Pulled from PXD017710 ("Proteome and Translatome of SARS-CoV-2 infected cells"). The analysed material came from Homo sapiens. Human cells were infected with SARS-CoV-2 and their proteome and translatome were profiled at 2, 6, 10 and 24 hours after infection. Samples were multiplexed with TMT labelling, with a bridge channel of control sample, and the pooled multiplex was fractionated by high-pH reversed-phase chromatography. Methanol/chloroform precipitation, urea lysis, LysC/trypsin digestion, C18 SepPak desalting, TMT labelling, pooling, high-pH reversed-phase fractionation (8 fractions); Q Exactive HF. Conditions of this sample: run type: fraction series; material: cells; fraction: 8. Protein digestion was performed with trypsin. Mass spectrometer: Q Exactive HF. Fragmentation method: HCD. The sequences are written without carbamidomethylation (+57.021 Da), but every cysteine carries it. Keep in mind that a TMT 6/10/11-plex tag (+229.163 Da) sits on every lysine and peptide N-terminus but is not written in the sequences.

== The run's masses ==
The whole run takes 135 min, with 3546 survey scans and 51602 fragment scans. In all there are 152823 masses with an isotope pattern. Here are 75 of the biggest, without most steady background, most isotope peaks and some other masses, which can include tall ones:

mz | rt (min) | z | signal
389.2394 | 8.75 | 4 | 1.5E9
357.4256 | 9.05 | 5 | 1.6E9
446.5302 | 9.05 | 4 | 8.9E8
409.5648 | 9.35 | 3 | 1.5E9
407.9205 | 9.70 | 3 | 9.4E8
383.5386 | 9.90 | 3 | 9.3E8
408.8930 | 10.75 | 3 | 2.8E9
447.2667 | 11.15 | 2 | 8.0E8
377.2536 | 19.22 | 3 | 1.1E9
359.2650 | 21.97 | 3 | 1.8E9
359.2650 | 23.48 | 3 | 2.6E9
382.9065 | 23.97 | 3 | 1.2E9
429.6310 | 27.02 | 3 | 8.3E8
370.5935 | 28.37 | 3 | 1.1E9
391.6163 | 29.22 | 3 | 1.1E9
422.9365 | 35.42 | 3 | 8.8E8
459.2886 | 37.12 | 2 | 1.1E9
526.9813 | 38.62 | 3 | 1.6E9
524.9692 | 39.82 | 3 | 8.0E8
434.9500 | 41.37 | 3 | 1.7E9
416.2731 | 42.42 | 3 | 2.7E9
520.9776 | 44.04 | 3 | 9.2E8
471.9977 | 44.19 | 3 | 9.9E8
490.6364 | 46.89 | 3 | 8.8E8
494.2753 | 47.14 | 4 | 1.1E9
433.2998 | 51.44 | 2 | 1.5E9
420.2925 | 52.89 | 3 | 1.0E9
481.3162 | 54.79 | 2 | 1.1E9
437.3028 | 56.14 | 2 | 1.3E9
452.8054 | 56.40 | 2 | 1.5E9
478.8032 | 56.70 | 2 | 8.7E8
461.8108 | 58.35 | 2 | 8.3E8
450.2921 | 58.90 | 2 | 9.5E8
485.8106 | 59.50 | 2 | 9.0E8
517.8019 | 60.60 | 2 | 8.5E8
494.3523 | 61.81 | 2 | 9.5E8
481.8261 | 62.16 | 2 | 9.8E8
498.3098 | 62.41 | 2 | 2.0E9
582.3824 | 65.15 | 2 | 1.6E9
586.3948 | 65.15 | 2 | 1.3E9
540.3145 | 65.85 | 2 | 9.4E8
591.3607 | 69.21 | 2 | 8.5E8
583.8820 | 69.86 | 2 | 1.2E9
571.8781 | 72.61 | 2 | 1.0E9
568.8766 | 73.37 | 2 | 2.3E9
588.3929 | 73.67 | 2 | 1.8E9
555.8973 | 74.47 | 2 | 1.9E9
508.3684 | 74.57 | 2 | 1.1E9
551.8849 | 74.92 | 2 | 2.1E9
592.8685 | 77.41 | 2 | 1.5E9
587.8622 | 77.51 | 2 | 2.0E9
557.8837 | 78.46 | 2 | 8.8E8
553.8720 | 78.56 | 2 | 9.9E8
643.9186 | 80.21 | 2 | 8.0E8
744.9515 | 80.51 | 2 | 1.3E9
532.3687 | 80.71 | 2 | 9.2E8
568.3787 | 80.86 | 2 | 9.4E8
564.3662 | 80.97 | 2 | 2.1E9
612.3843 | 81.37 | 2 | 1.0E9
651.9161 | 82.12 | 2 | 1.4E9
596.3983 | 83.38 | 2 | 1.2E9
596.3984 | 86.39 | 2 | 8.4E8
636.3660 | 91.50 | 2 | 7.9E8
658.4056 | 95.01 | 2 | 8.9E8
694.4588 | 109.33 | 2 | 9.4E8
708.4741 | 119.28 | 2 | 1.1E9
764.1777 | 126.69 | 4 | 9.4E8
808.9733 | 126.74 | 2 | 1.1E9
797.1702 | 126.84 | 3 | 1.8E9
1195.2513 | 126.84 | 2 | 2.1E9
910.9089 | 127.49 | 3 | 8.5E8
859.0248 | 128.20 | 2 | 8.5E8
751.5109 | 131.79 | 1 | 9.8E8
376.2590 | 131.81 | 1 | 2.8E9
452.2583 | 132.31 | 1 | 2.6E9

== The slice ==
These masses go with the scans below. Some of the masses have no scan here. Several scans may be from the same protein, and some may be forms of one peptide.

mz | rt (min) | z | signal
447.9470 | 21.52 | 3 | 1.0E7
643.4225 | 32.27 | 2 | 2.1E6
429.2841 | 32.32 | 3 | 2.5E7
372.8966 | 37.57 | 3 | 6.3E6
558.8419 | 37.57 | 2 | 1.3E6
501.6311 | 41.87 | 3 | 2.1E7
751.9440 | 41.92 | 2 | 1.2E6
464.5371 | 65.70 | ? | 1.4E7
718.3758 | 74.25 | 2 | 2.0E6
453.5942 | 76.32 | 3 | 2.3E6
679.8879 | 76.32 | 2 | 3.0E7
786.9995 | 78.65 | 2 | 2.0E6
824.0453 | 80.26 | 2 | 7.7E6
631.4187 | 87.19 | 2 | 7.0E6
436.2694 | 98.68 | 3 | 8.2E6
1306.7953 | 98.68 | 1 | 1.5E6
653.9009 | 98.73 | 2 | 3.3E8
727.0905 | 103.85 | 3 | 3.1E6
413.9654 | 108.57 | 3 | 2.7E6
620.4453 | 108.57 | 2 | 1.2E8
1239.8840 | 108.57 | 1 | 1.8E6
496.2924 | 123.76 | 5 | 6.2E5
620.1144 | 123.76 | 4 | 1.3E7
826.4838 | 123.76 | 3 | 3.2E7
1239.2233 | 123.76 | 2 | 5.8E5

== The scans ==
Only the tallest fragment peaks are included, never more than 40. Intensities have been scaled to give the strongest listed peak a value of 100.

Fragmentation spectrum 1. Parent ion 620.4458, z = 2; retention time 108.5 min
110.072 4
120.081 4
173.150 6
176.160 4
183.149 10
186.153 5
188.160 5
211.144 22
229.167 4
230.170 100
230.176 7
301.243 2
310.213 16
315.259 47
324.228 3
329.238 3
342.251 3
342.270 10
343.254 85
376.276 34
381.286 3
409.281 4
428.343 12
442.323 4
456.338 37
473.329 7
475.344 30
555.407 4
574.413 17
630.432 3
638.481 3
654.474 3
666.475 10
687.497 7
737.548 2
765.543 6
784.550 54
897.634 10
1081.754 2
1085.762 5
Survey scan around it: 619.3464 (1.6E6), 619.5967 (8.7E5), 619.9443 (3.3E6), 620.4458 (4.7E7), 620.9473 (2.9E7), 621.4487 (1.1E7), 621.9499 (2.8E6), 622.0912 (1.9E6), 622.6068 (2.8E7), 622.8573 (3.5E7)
Peaks accounted for: {"y1": 376.276, "y2": 475.344, "y3": 574.413, "y4": 687.497, "y5": 784.550, "y6": 897.634, "b1": 343.254, "b2": 456.338, "b4": 666.475, "b5": 765.543, "a1": 315.259, "a2": 428.343, "a4": 638.481, "a5": 737.548, "int(IP-CO)": 183.149, "int(IP)": 211.144, "int(PLV)": 310.213, "int(IPL)": 324.228, "int(PLVV)": 409.281, "cleaved tag": 230.170}
Candidates, best first:
* IIPLVVK (probable, 95%)
Protein: Cullin-associated NEDD8-dissociated protein 1 (CAND1, Q86VP6) (or a close relative)

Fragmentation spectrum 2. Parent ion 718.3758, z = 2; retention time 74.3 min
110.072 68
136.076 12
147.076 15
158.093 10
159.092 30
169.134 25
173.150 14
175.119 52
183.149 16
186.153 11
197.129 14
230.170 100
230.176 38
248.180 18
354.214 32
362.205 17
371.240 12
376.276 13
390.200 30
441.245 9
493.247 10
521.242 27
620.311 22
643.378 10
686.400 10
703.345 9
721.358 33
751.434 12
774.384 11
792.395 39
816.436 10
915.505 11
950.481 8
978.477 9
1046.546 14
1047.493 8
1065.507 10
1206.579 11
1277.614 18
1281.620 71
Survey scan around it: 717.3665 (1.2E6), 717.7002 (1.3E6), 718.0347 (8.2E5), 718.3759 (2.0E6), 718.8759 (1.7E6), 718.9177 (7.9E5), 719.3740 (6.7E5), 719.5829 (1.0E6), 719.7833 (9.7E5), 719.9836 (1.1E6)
Peaks accounted for: {"y1": 175.119, "y3": 371.240, "y7": 816.436, "y8": 915.505, "y9": 1046.546, "b1": 390.200, "b2": 521.242, "b3": 620.311, "b4": 721.358, "b5": 792.395, "b6": 978.477, "b7": 1065.507, "y1-NH3": 158.093, "y3-NH3": 354.214, "y4-NH3": 441.245, "b4-H2O": 703.345, "b5-H2O": 774.384, "b7-H2O": 1047.493, "a1": 362.205, "a2": 493.247, "a6": 950.481, "int(PV-CO)": 169.134, "int(PV)": 197.129, "W immonium": 159.092, "cleaved tag": 230.170}
Candidates, best first:
* CMVTAWSPVR (secure, 99%)
Protein: Prostaglandin F2 receptor negative regulator (PTGFRN, Q9P2B2)

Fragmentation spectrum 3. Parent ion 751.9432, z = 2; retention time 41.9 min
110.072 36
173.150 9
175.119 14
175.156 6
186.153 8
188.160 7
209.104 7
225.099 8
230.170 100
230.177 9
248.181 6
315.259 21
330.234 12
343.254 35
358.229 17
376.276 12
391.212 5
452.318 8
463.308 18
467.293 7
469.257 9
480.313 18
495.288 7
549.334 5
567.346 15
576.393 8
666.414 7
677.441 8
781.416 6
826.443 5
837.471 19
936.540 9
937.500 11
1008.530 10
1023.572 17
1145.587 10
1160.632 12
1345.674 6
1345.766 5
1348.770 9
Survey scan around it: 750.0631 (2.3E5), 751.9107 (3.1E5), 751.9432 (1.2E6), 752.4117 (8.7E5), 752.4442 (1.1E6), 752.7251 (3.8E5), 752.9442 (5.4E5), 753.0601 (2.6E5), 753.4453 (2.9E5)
Peaks accounted for: {"y1": 376.276, "y2": 463.308, "y3": 576.393, "y4": 677.441, "y5": 837.471, "y6": 936.540, "y7": 1023.572, "y8": 1160.632, "b1": 343.254, "b2": 480.313, "b3": 567.346, "b4": 666.414, "b5": 826.443, "b3-H2O": 549.334, "a1": 315.259, "a2": 452.318, "int(HS)": 225.099, "H immonium": 110.072, "cleaved tag": 230.170}
Candidates, best first:
* LHSVCTLSK (secure, 99%)
Protein: Uridine 5'-monophosphate synthase (UMPS, P11172)
Likely also present: QHATNVGIMFR, 2+, precursor 751.91. Ions: y1 175.119, b2 495.288, b5 781.416, b7 937.500, y9 1008.530, y10 1145.587

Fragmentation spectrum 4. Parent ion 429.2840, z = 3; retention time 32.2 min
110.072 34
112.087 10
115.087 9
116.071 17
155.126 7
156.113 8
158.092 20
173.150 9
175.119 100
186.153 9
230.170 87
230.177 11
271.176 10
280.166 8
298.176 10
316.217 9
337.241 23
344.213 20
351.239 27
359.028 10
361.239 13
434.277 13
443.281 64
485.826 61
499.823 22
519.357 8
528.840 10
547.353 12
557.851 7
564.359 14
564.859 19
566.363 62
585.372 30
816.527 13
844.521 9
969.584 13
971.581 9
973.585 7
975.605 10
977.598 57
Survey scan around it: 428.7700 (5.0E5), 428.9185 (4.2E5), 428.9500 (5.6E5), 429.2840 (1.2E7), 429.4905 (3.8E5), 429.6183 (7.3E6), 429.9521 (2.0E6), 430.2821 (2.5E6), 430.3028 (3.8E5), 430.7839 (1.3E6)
Peaks accounted for: {"y1": 175.119, "y5": 585.372, "b1": 344.213, "b2++": 351.239, "b4++": 443.281, "b5++": 499.823, "y1-NH3": 158.092, "y2-NH3": 271.176, "b4-H2O++": 434.277, "a1": 316.217, "int(PSL-H2O)": 280.166, "int(PSL)": 298.176, "R-NH3 immonium": 112.087, "cleaved tag": 230.170}
Candidates, best first:
* NKPSLIR (secure, 98%)
Protein: Cullin-associated NEDD8-dissociated protein 1 (CAND1, Q86VP6)

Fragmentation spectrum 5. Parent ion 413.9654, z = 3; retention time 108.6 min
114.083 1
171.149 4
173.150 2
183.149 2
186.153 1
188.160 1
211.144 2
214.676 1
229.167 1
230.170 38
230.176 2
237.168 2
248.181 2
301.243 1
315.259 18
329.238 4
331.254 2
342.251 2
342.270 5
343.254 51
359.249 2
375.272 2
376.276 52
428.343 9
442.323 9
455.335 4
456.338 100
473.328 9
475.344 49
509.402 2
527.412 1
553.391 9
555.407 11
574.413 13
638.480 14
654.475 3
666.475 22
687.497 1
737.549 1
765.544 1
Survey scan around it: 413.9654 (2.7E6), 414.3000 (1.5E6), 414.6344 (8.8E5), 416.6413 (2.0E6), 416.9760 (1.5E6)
Same neutral mass as scan 1, in a different charge state and at about the same time. Recurring here: scan 1's b1, b2, b4, b5, y1, y2, y3 and y4.
Peaks accounted for: {"y1": 376.276, "y2": 475.344, "y3": 574.413, "y4": 687.497, "b1": 343.254, "b2": 456.338, "b3": 553.391, "b4": 666.475, "b5": 765.544, "y1-NH3": 359.249, "a1": 315.259, "a2": 428.343, "a4": 638.480, "a5": 737.549, "int(IP-CO)": 183.149, "int(IP)": 211.144, "cleaved tag": 230.170}
Candidates, best first:
* IIPLVVK (probable, 95%)
Protein: Cullin-associated NEDD8-dissociated protein 1 (CAND1, Q86VP6) (or a close relative)

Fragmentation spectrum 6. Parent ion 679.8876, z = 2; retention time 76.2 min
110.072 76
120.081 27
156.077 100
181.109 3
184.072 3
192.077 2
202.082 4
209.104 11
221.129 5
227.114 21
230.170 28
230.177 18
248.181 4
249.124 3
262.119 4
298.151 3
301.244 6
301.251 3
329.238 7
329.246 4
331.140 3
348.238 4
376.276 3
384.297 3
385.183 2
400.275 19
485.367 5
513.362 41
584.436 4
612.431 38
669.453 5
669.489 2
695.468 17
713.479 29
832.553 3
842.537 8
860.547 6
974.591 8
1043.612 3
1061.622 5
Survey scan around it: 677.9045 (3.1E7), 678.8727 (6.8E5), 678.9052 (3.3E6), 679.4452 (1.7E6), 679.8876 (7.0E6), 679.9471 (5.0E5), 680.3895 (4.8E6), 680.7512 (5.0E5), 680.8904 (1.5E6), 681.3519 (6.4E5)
Peaks accounted for: {"y1": 156.077, "y2": 227.114, "y3": 298.151, "y4": 385.183, "b1": 329.238, "b2": 400.275, "b3": 513.362, "b4": 612.431, "b5": 713.479, "b6": 860.547, "b7": 974.591, "b8": 1061.622, "y2-H2O": 209.104, "b5-H2O": 695.468, "b6-H2O": 842.537, "b8-H2O": 1043.612, "a1": 301.244, "a3": 485.367, "a4": 584.436, "a6": 832.553, "int(NS-H2O)": 184.072, "int(NS)": 202.082, "int(TF-CO)": 221.129, "int(TF)": 249.124, "int(FN)": 262.119, "H immonium": 110.072, "F immonium": 120.081, "cleaved tag": 230.170}
Candidates, best first:
* VALVTFNSAAH (secure, 99%)
Protein: Cullin-associated NEDD8-dissociated protein 1 (CAND1, Q86VP6)

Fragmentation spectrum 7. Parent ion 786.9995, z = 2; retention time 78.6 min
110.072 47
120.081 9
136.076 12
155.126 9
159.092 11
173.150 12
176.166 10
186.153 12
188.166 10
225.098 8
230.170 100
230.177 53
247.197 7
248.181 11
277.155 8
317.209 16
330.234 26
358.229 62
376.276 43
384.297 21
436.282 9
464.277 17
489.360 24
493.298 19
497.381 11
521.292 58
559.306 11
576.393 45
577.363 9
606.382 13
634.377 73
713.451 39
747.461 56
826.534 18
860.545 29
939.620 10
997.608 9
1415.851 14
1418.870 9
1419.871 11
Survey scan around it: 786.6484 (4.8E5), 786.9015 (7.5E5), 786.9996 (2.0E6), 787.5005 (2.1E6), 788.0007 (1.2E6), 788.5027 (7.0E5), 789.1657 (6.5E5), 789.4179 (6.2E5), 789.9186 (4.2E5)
Peaks accounted for: {"y1": 376.276, "y2": 489.360, "y3": 576.393, "y4": 713.451, "y5": 826.534, "y6": 939.620, "b1": 358.229, "b2": 521.292, "b3": 634.377, "b4": 747.461, "b5": 860.545, "b6": 997.608, "a1": 330.234, "a2": 493.298, "a3": 606.382, "int(HS)": 225.098, "int(YL)": 277.155, "H immonium": 110.072, "Y immonium": 136.076, "cleaved tag": 230.170}
Candidates, best first:
* QYLLLHSLK (secure, 99%)
Protein: Cullin-associated NEDD8-dissociated protein 1 (CAND1, Q86VP6)

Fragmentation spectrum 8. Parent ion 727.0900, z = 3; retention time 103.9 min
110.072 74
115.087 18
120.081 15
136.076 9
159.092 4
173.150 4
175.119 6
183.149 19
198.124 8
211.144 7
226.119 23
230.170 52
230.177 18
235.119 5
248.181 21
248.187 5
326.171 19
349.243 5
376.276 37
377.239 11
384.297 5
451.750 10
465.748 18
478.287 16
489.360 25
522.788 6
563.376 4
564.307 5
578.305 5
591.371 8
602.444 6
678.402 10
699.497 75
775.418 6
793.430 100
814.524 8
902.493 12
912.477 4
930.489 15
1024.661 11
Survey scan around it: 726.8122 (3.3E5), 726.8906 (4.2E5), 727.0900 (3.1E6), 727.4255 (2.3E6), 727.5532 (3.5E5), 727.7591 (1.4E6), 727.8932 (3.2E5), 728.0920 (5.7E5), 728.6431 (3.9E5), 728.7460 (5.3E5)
Peaks accounted for: {"y1": 376.276, "y2": 489.360, "y3": 602.444, "y4": 699.497, "y5": 814.524, "y7": 1024.661, "b1": 377.239, "b2": 478.287, "b3": 591.371, "b4": 678.402, "b5": 793.430, "b6": 930.489, "b6++": 465.748, "b8++": 578.305, "b14++": 902.493, "b5-H2O": 775.418, "b6-H2O": 912.477, "a1": 349.243, "a3": 563.376, "int(PI-CO)": 183.149, "int(PQ-CO)": 198.124, "int(PI)": 211.144, "int(PQ)": 226.119, "int(HP)": 235.119, "int(PID)": 326.171, "H immonium": 110.072, "F immonium": 120.081, "cleaved tag": 230.170}
Candidates, best first:
* FTISDHPQPIDPLLK (secure, 99%)
Protein: Cullin-associated NEDD8-dissociated protein 1 (CAND1, Q86VP6)

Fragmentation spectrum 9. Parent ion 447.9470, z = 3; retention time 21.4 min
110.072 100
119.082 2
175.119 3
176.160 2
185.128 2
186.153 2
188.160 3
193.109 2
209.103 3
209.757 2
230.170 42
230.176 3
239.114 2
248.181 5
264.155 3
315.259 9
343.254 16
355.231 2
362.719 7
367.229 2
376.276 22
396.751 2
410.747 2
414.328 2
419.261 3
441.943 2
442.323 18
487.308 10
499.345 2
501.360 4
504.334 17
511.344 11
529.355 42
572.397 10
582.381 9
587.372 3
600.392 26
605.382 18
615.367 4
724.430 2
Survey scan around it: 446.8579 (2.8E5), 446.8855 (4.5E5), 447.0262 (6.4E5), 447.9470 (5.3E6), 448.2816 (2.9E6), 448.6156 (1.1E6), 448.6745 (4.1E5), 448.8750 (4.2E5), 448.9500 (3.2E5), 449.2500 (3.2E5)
Peaks accounted for: {"y1": 376.276, "y2": 504.334, "y3": 605.382, "b1": 343.254, "b2": 442.323, "b3": 529.355, "b4": 600.392, "y2-NH3": 487.308, "y3-H2O": 587.372, "y4-H2O": 724.430, "y4-H2O++": 362.719, "b3-H2O": 511.344, "b4-H2O": 582.381, "b6-H2O++": 410.747, "a1": 315.259, "a2": 414.328, "a3": 501.360, "a4": 572.397, "parent-H2O+++": 441.943, "int(AH)": 209.103, "int(HT)": 239.114, "H immonium": 110.072, "cleaved tag": 230.170}
Candidates, best first:
* IVSAHTQK (secure, 99%)
Protein: Translation factor GUF1, mitochondrial (GUF1, Q8N442)

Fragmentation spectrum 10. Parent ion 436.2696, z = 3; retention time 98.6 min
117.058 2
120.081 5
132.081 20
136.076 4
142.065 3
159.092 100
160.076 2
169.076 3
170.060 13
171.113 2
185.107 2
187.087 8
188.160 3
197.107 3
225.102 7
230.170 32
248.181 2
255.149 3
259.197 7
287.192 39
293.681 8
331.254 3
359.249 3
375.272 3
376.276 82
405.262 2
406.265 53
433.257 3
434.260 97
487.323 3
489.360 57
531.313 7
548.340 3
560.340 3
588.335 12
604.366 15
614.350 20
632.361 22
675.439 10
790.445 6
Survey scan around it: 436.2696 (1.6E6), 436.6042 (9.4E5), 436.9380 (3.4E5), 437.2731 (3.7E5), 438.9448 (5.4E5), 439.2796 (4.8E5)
Peaks accounted for: {"y1": 376.276, "y2": 489.360, "y3": 675.439, "b1": 287.192, "b2": 434.260, "b3": 531.313, "b4": 632.361, "y1-NH3": 359.249, "b4-H2O": 614.350, "a1": 259.197, "a2": 406.265, "a4": 604.366, "F immonium": 120.081, "W immonium": 159.092, "cleaved tag": 230.170}
Candidates, best first:
* GFPTWLK (secure, 99%)
Protein: Ezrin (EZR, P15311)

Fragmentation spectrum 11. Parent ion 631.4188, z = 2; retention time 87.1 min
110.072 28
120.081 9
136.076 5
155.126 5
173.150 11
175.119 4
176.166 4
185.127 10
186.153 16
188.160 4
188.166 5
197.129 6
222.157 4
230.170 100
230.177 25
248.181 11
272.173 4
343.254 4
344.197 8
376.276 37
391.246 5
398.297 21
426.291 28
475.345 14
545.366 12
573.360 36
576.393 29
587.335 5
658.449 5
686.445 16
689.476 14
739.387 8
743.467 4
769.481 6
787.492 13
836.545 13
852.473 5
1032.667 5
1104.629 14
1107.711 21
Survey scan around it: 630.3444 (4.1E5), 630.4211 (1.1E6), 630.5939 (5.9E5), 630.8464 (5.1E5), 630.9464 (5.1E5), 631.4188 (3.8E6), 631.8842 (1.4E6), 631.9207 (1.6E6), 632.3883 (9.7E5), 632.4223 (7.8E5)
Peaks accounted for: {"y1": 376.276, "y2": 475.345, "y3": 576.393, "y4": 689.476, "y5": 836.545, "b2": 426.291, "b3": 573.360, "b4": 686.445, "b5": 787.492, "b5-H2O": 769.481, "a2": 398.297, "a3": 545.366, "a4": 658.449, "F immonium": 120.081, "cleaved tag": 230.170}
Candidates, best first:
* PVFITVK (secure, 99%)
Protein: Prostaglandin F2 receptor negative regulator (PTGFRN, Q9P2B2)

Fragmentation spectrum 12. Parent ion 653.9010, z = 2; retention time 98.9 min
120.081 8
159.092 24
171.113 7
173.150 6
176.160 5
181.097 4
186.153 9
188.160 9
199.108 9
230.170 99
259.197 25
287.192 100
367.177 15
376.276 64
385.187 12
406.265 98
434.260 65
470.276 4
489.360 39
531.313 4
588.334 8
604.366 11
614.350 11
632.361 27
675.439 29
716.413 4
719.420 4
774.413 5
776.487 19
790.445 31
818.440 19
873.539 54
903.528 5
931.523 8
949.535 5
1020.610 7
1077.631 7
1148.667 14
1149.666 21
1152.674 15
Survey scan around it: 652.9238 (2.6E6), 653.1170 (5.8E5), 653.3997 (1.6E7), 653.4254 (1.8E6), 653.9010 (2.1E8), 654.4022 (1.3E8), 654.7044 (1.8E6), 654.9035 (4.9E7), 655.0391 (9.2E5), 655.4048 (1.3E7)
Same neutral mass as scan 10, in a different charge state and at about the same time. Shared peaks include that scan's b1, b2, b3, b4, y1, y2 and y3.
Peaks accounted for: {"y1": 376.276, "y2": 489.360, "y3": 675.439, "y4": 776.487, "y5": 873.539, "y6": 1020.610, "b1": 287.192, "b2": 434.260, "b3": 531.313, "b4": 632.361, "b5": 818.440, "b6": 931.523, "b4-H2O": 614.350, "a1": 259.197, "a2": 406.265, "a4": 604.366, "a5": 790.445, "a6": 903.528, "int(PT-CO)": 171.113, "int(PT-H2O)": 181.097, "int(PT)": 199.108, "int(PTW-H2O)": 367.177, "int(PTW)": 385.187, "F immonium": 120.081, "W immonium": 159.092, "cleaved tag": 230.170}
Candidates, best first:
* GFPTWLK (secure, 99%)
Protein: Ezrin (EZR, P15311)

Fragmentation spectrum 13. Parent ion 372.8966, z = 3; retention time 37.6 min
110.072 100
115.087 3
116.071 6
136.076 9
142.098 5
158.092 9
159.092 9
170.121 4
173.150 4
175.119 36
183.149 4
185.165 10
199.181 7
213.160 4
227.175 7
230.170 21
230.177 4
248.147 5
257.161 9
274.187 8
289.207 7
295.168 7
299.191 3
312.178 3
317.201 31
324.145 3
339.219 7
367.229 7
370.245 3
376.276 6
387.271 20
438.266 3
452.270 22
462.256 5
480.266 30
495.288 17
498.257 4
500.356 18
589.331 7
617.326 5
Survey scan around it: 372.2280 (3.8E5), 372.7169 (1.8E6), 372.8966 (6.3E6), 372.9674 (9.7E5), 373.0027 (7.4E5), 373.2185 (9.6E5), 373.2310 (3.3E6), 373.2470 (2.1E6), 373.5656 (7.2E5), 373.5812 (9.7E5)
Peaks accounted for: {"y1": 175.119, "y2": 274.187, "y3": 387.271, "y4": 500.356, "b1": 317.201, "b2": 480.266, "b3": 617.326, "y1-NH3": 158.092, "y2-NH3": 257.161, "y3-NH3": 370.245, "b2-H2O": 462.256, "a1": 289.207, "a2": 452.270, "a3": 589.331, "int(LV-CO)": 185.165, "int(LL-CO)": 199.181, "int(LV)": 213.160, "int(LL)": 227.175, "H immonium": 110.072, "Y immonium": 136.076, "cleaved tag": 230.170}
Candidates, best first:
* SYHLLVR (secure, 99%)
Protein: Prostaglandin F2 receptor negative regulator (PTGFRN, Q9P2B2)

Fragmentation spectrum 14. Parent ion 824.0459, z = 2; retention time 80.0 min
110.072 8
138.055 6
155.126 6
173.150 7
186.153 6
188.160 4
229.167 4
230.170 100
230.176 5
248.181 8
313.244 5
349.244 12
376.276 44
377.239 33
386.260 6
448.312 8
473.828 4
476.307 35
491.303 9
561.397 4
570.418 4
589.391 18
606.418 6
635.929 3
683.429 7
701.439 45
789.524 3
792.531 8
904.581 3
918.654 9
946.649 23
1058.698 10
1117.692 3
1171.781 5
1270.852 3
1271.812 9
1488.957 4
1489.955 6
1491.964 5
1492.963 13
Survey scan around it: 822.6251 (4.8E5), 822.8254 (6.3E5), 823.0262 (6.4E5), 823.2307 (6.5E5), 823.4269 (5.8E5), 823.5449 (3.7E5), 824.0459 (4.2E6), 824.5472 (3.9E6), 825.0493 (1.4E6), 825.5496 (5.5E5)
Peaks accounted for: {"y1": 376.276, "y2": 491.303, "y4": 701.439, "y5": 1058.698, "y6": 1171.781, "y7": 1270.852, "y7++": 635.929, "b1": 377.239, "b2": 476.307, "b3": 589.391, "b4": 946.649, "b4++": 473.828, "b7": 1271.812, "y4-H2O": 683.429, "a1": 349.244, "a2": 448.312, "a3": 561.397, "a4": 918.654, "int(VIK)": 570.418, "cleaved tag": 230.170}
Candidates, best first:
* FVIKPIDK (secure, 99%)
Protein: Ezrin (EZR, P15311) (or a close relative)

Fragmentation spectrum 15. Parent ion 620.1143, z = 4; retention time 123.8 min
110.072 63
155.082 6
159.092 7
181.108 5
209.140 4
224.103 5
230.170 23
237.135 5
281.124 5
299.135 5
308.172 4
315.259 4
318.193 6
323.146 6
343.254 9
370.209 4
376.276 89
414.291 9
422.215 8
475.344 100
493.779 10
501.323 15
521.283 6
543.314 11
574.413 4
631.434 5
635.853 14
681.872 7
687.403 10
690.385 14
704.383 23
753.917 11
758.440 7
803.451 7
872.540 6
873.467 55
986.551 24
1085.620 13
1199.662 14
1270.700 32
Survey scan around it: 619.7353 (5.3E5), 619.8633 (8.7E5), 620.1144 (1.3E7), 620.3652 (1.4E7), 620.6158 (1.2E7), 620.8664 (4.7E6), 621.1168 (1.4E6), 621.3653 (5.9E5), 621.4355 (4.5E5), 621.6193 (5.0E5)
Peaks accounted for: {"y1": 376.276, "y2": 475.344, "y3": 574.413, "y4": 631.434, "y7": 872.540, "b1": 343.254, "b2": 414.291, "b3": 501.323, "b4": 687.403, "b5": 758.440, "b6": 873.467, "b7": 986.551, "b8": 1085.620, "b9": 1199.662, "b10": 1270.700, "b11++": 704.383, "b12++": 753.917, "b13++": 803.451, "a1": 315.259, "int(PG)": 155.082, "int(HV-CO)": 209.140, "int(HV)": 237.135, "int(PGSG)": 299.135, "int(AHV)": 308.172, "int(NAH)": 323.146, "int(VNAH)": 422.215, "H immonium": 110.072, "W immonium": 159.092, "cleaved tag": 230.170}
Candidates, best first:
* IASWADLVNAHVVPGSGVVK (secure, 99%)
Protein: Uridine 5'-monophosphate synthase (UMPS, P11172)

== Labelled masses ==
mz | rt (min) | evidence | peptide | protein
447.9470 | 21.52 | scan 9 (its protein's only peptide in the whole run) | IVSAHTQK | GUF1 (rests on one peptide)
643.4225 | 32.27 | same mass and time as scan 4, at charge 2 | NKPSLIR | CAND1
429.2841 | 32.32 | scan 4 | NKPSLIR | CAND1
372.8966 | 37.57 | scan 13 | SYHLLVR | PTGFRN
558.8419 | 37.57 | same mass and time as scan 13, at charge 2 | SYHLLVR | PTGFRN
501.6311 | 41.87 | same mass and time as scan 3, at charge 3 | LHSVCTLSK | UMPS
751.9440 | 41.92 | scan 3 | LHSVCTLSK | UMPS
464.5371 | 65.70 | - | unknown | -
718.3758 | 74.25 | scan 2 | CMVTAWSPVR | PTGFRN
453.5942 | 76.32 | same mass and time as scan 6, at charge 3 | VALVTFNSAAH | CAND1
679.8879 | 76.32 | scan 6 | VALVTFNSAAH | CAND1
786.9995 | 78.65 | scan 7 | QYLLLHSLK | CAND1
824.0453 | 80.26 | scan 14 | FVIKPIDK | EZR (or a close relative)
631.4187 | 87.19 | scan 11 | PVFITVK | PTGFRN
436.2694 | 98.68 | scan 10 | GFPTWLK | EZR
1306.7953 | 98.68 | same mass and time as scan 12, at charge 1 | GFPTWLK | EZR
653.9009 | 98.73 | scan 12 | GFPTWLK | EZR
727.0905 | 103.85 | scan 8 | FTISDHPQPIDPLLK | CAND1
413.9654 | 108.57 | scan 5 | IIPLVVK | CAND1 (or a close relative)
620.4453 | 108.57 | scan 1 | IIPLVVK | CAND1 (or a close relative)
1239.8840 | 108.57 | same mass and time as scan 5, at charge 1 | IIPLVVK | CAND1 (or a close relative)
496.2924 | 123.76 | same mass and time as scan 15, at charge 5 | IASWADLVNAHVVPGSGVVK | UMPS
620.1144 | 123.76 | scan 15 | IASWADLVNAHVVPGSGVVK | UMPS
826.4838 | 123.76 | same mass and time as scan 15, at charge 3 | IASWADLVNAHVVPGSGVVK | UMPS
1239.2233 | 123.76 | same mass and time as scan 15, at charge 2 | IASWADLVNAHVVPGSGVVK | UMPS

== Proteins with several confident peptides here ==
- Scans 1, 4, 5, 6, 7 and 8: 5 peptides of Cullin-associated NEDD8-dissociated protein 1 (CAND1, Q86VP6). These scans cover residues 256-262, 906-914, 991-1005 and 1025-1042 of its 1230 residues. 1 of the peptides could also come from a close relative.
- Scans 2, 11 and 13: 3 peptides of Prostaglandin F2 receptor negative regulator (PTGFRN, Q9P2B2). These scans cover residues 355-361, 655-664 and 816-822 of its 879 residues.
- Scans 3 and 15: 2 peptides of Uridine 5'-monophosphate synthase (UMPS, P11172). These scans cover residues 170-178 and 333-352 of its 480 residues.
- Scans 10, 12 and 14: 2 peptides of Ezrin (EZR, P15311). These scans cover residues 54-60 and 255-262 of its 586 residues. 1 of the peptides could also come from a close relative.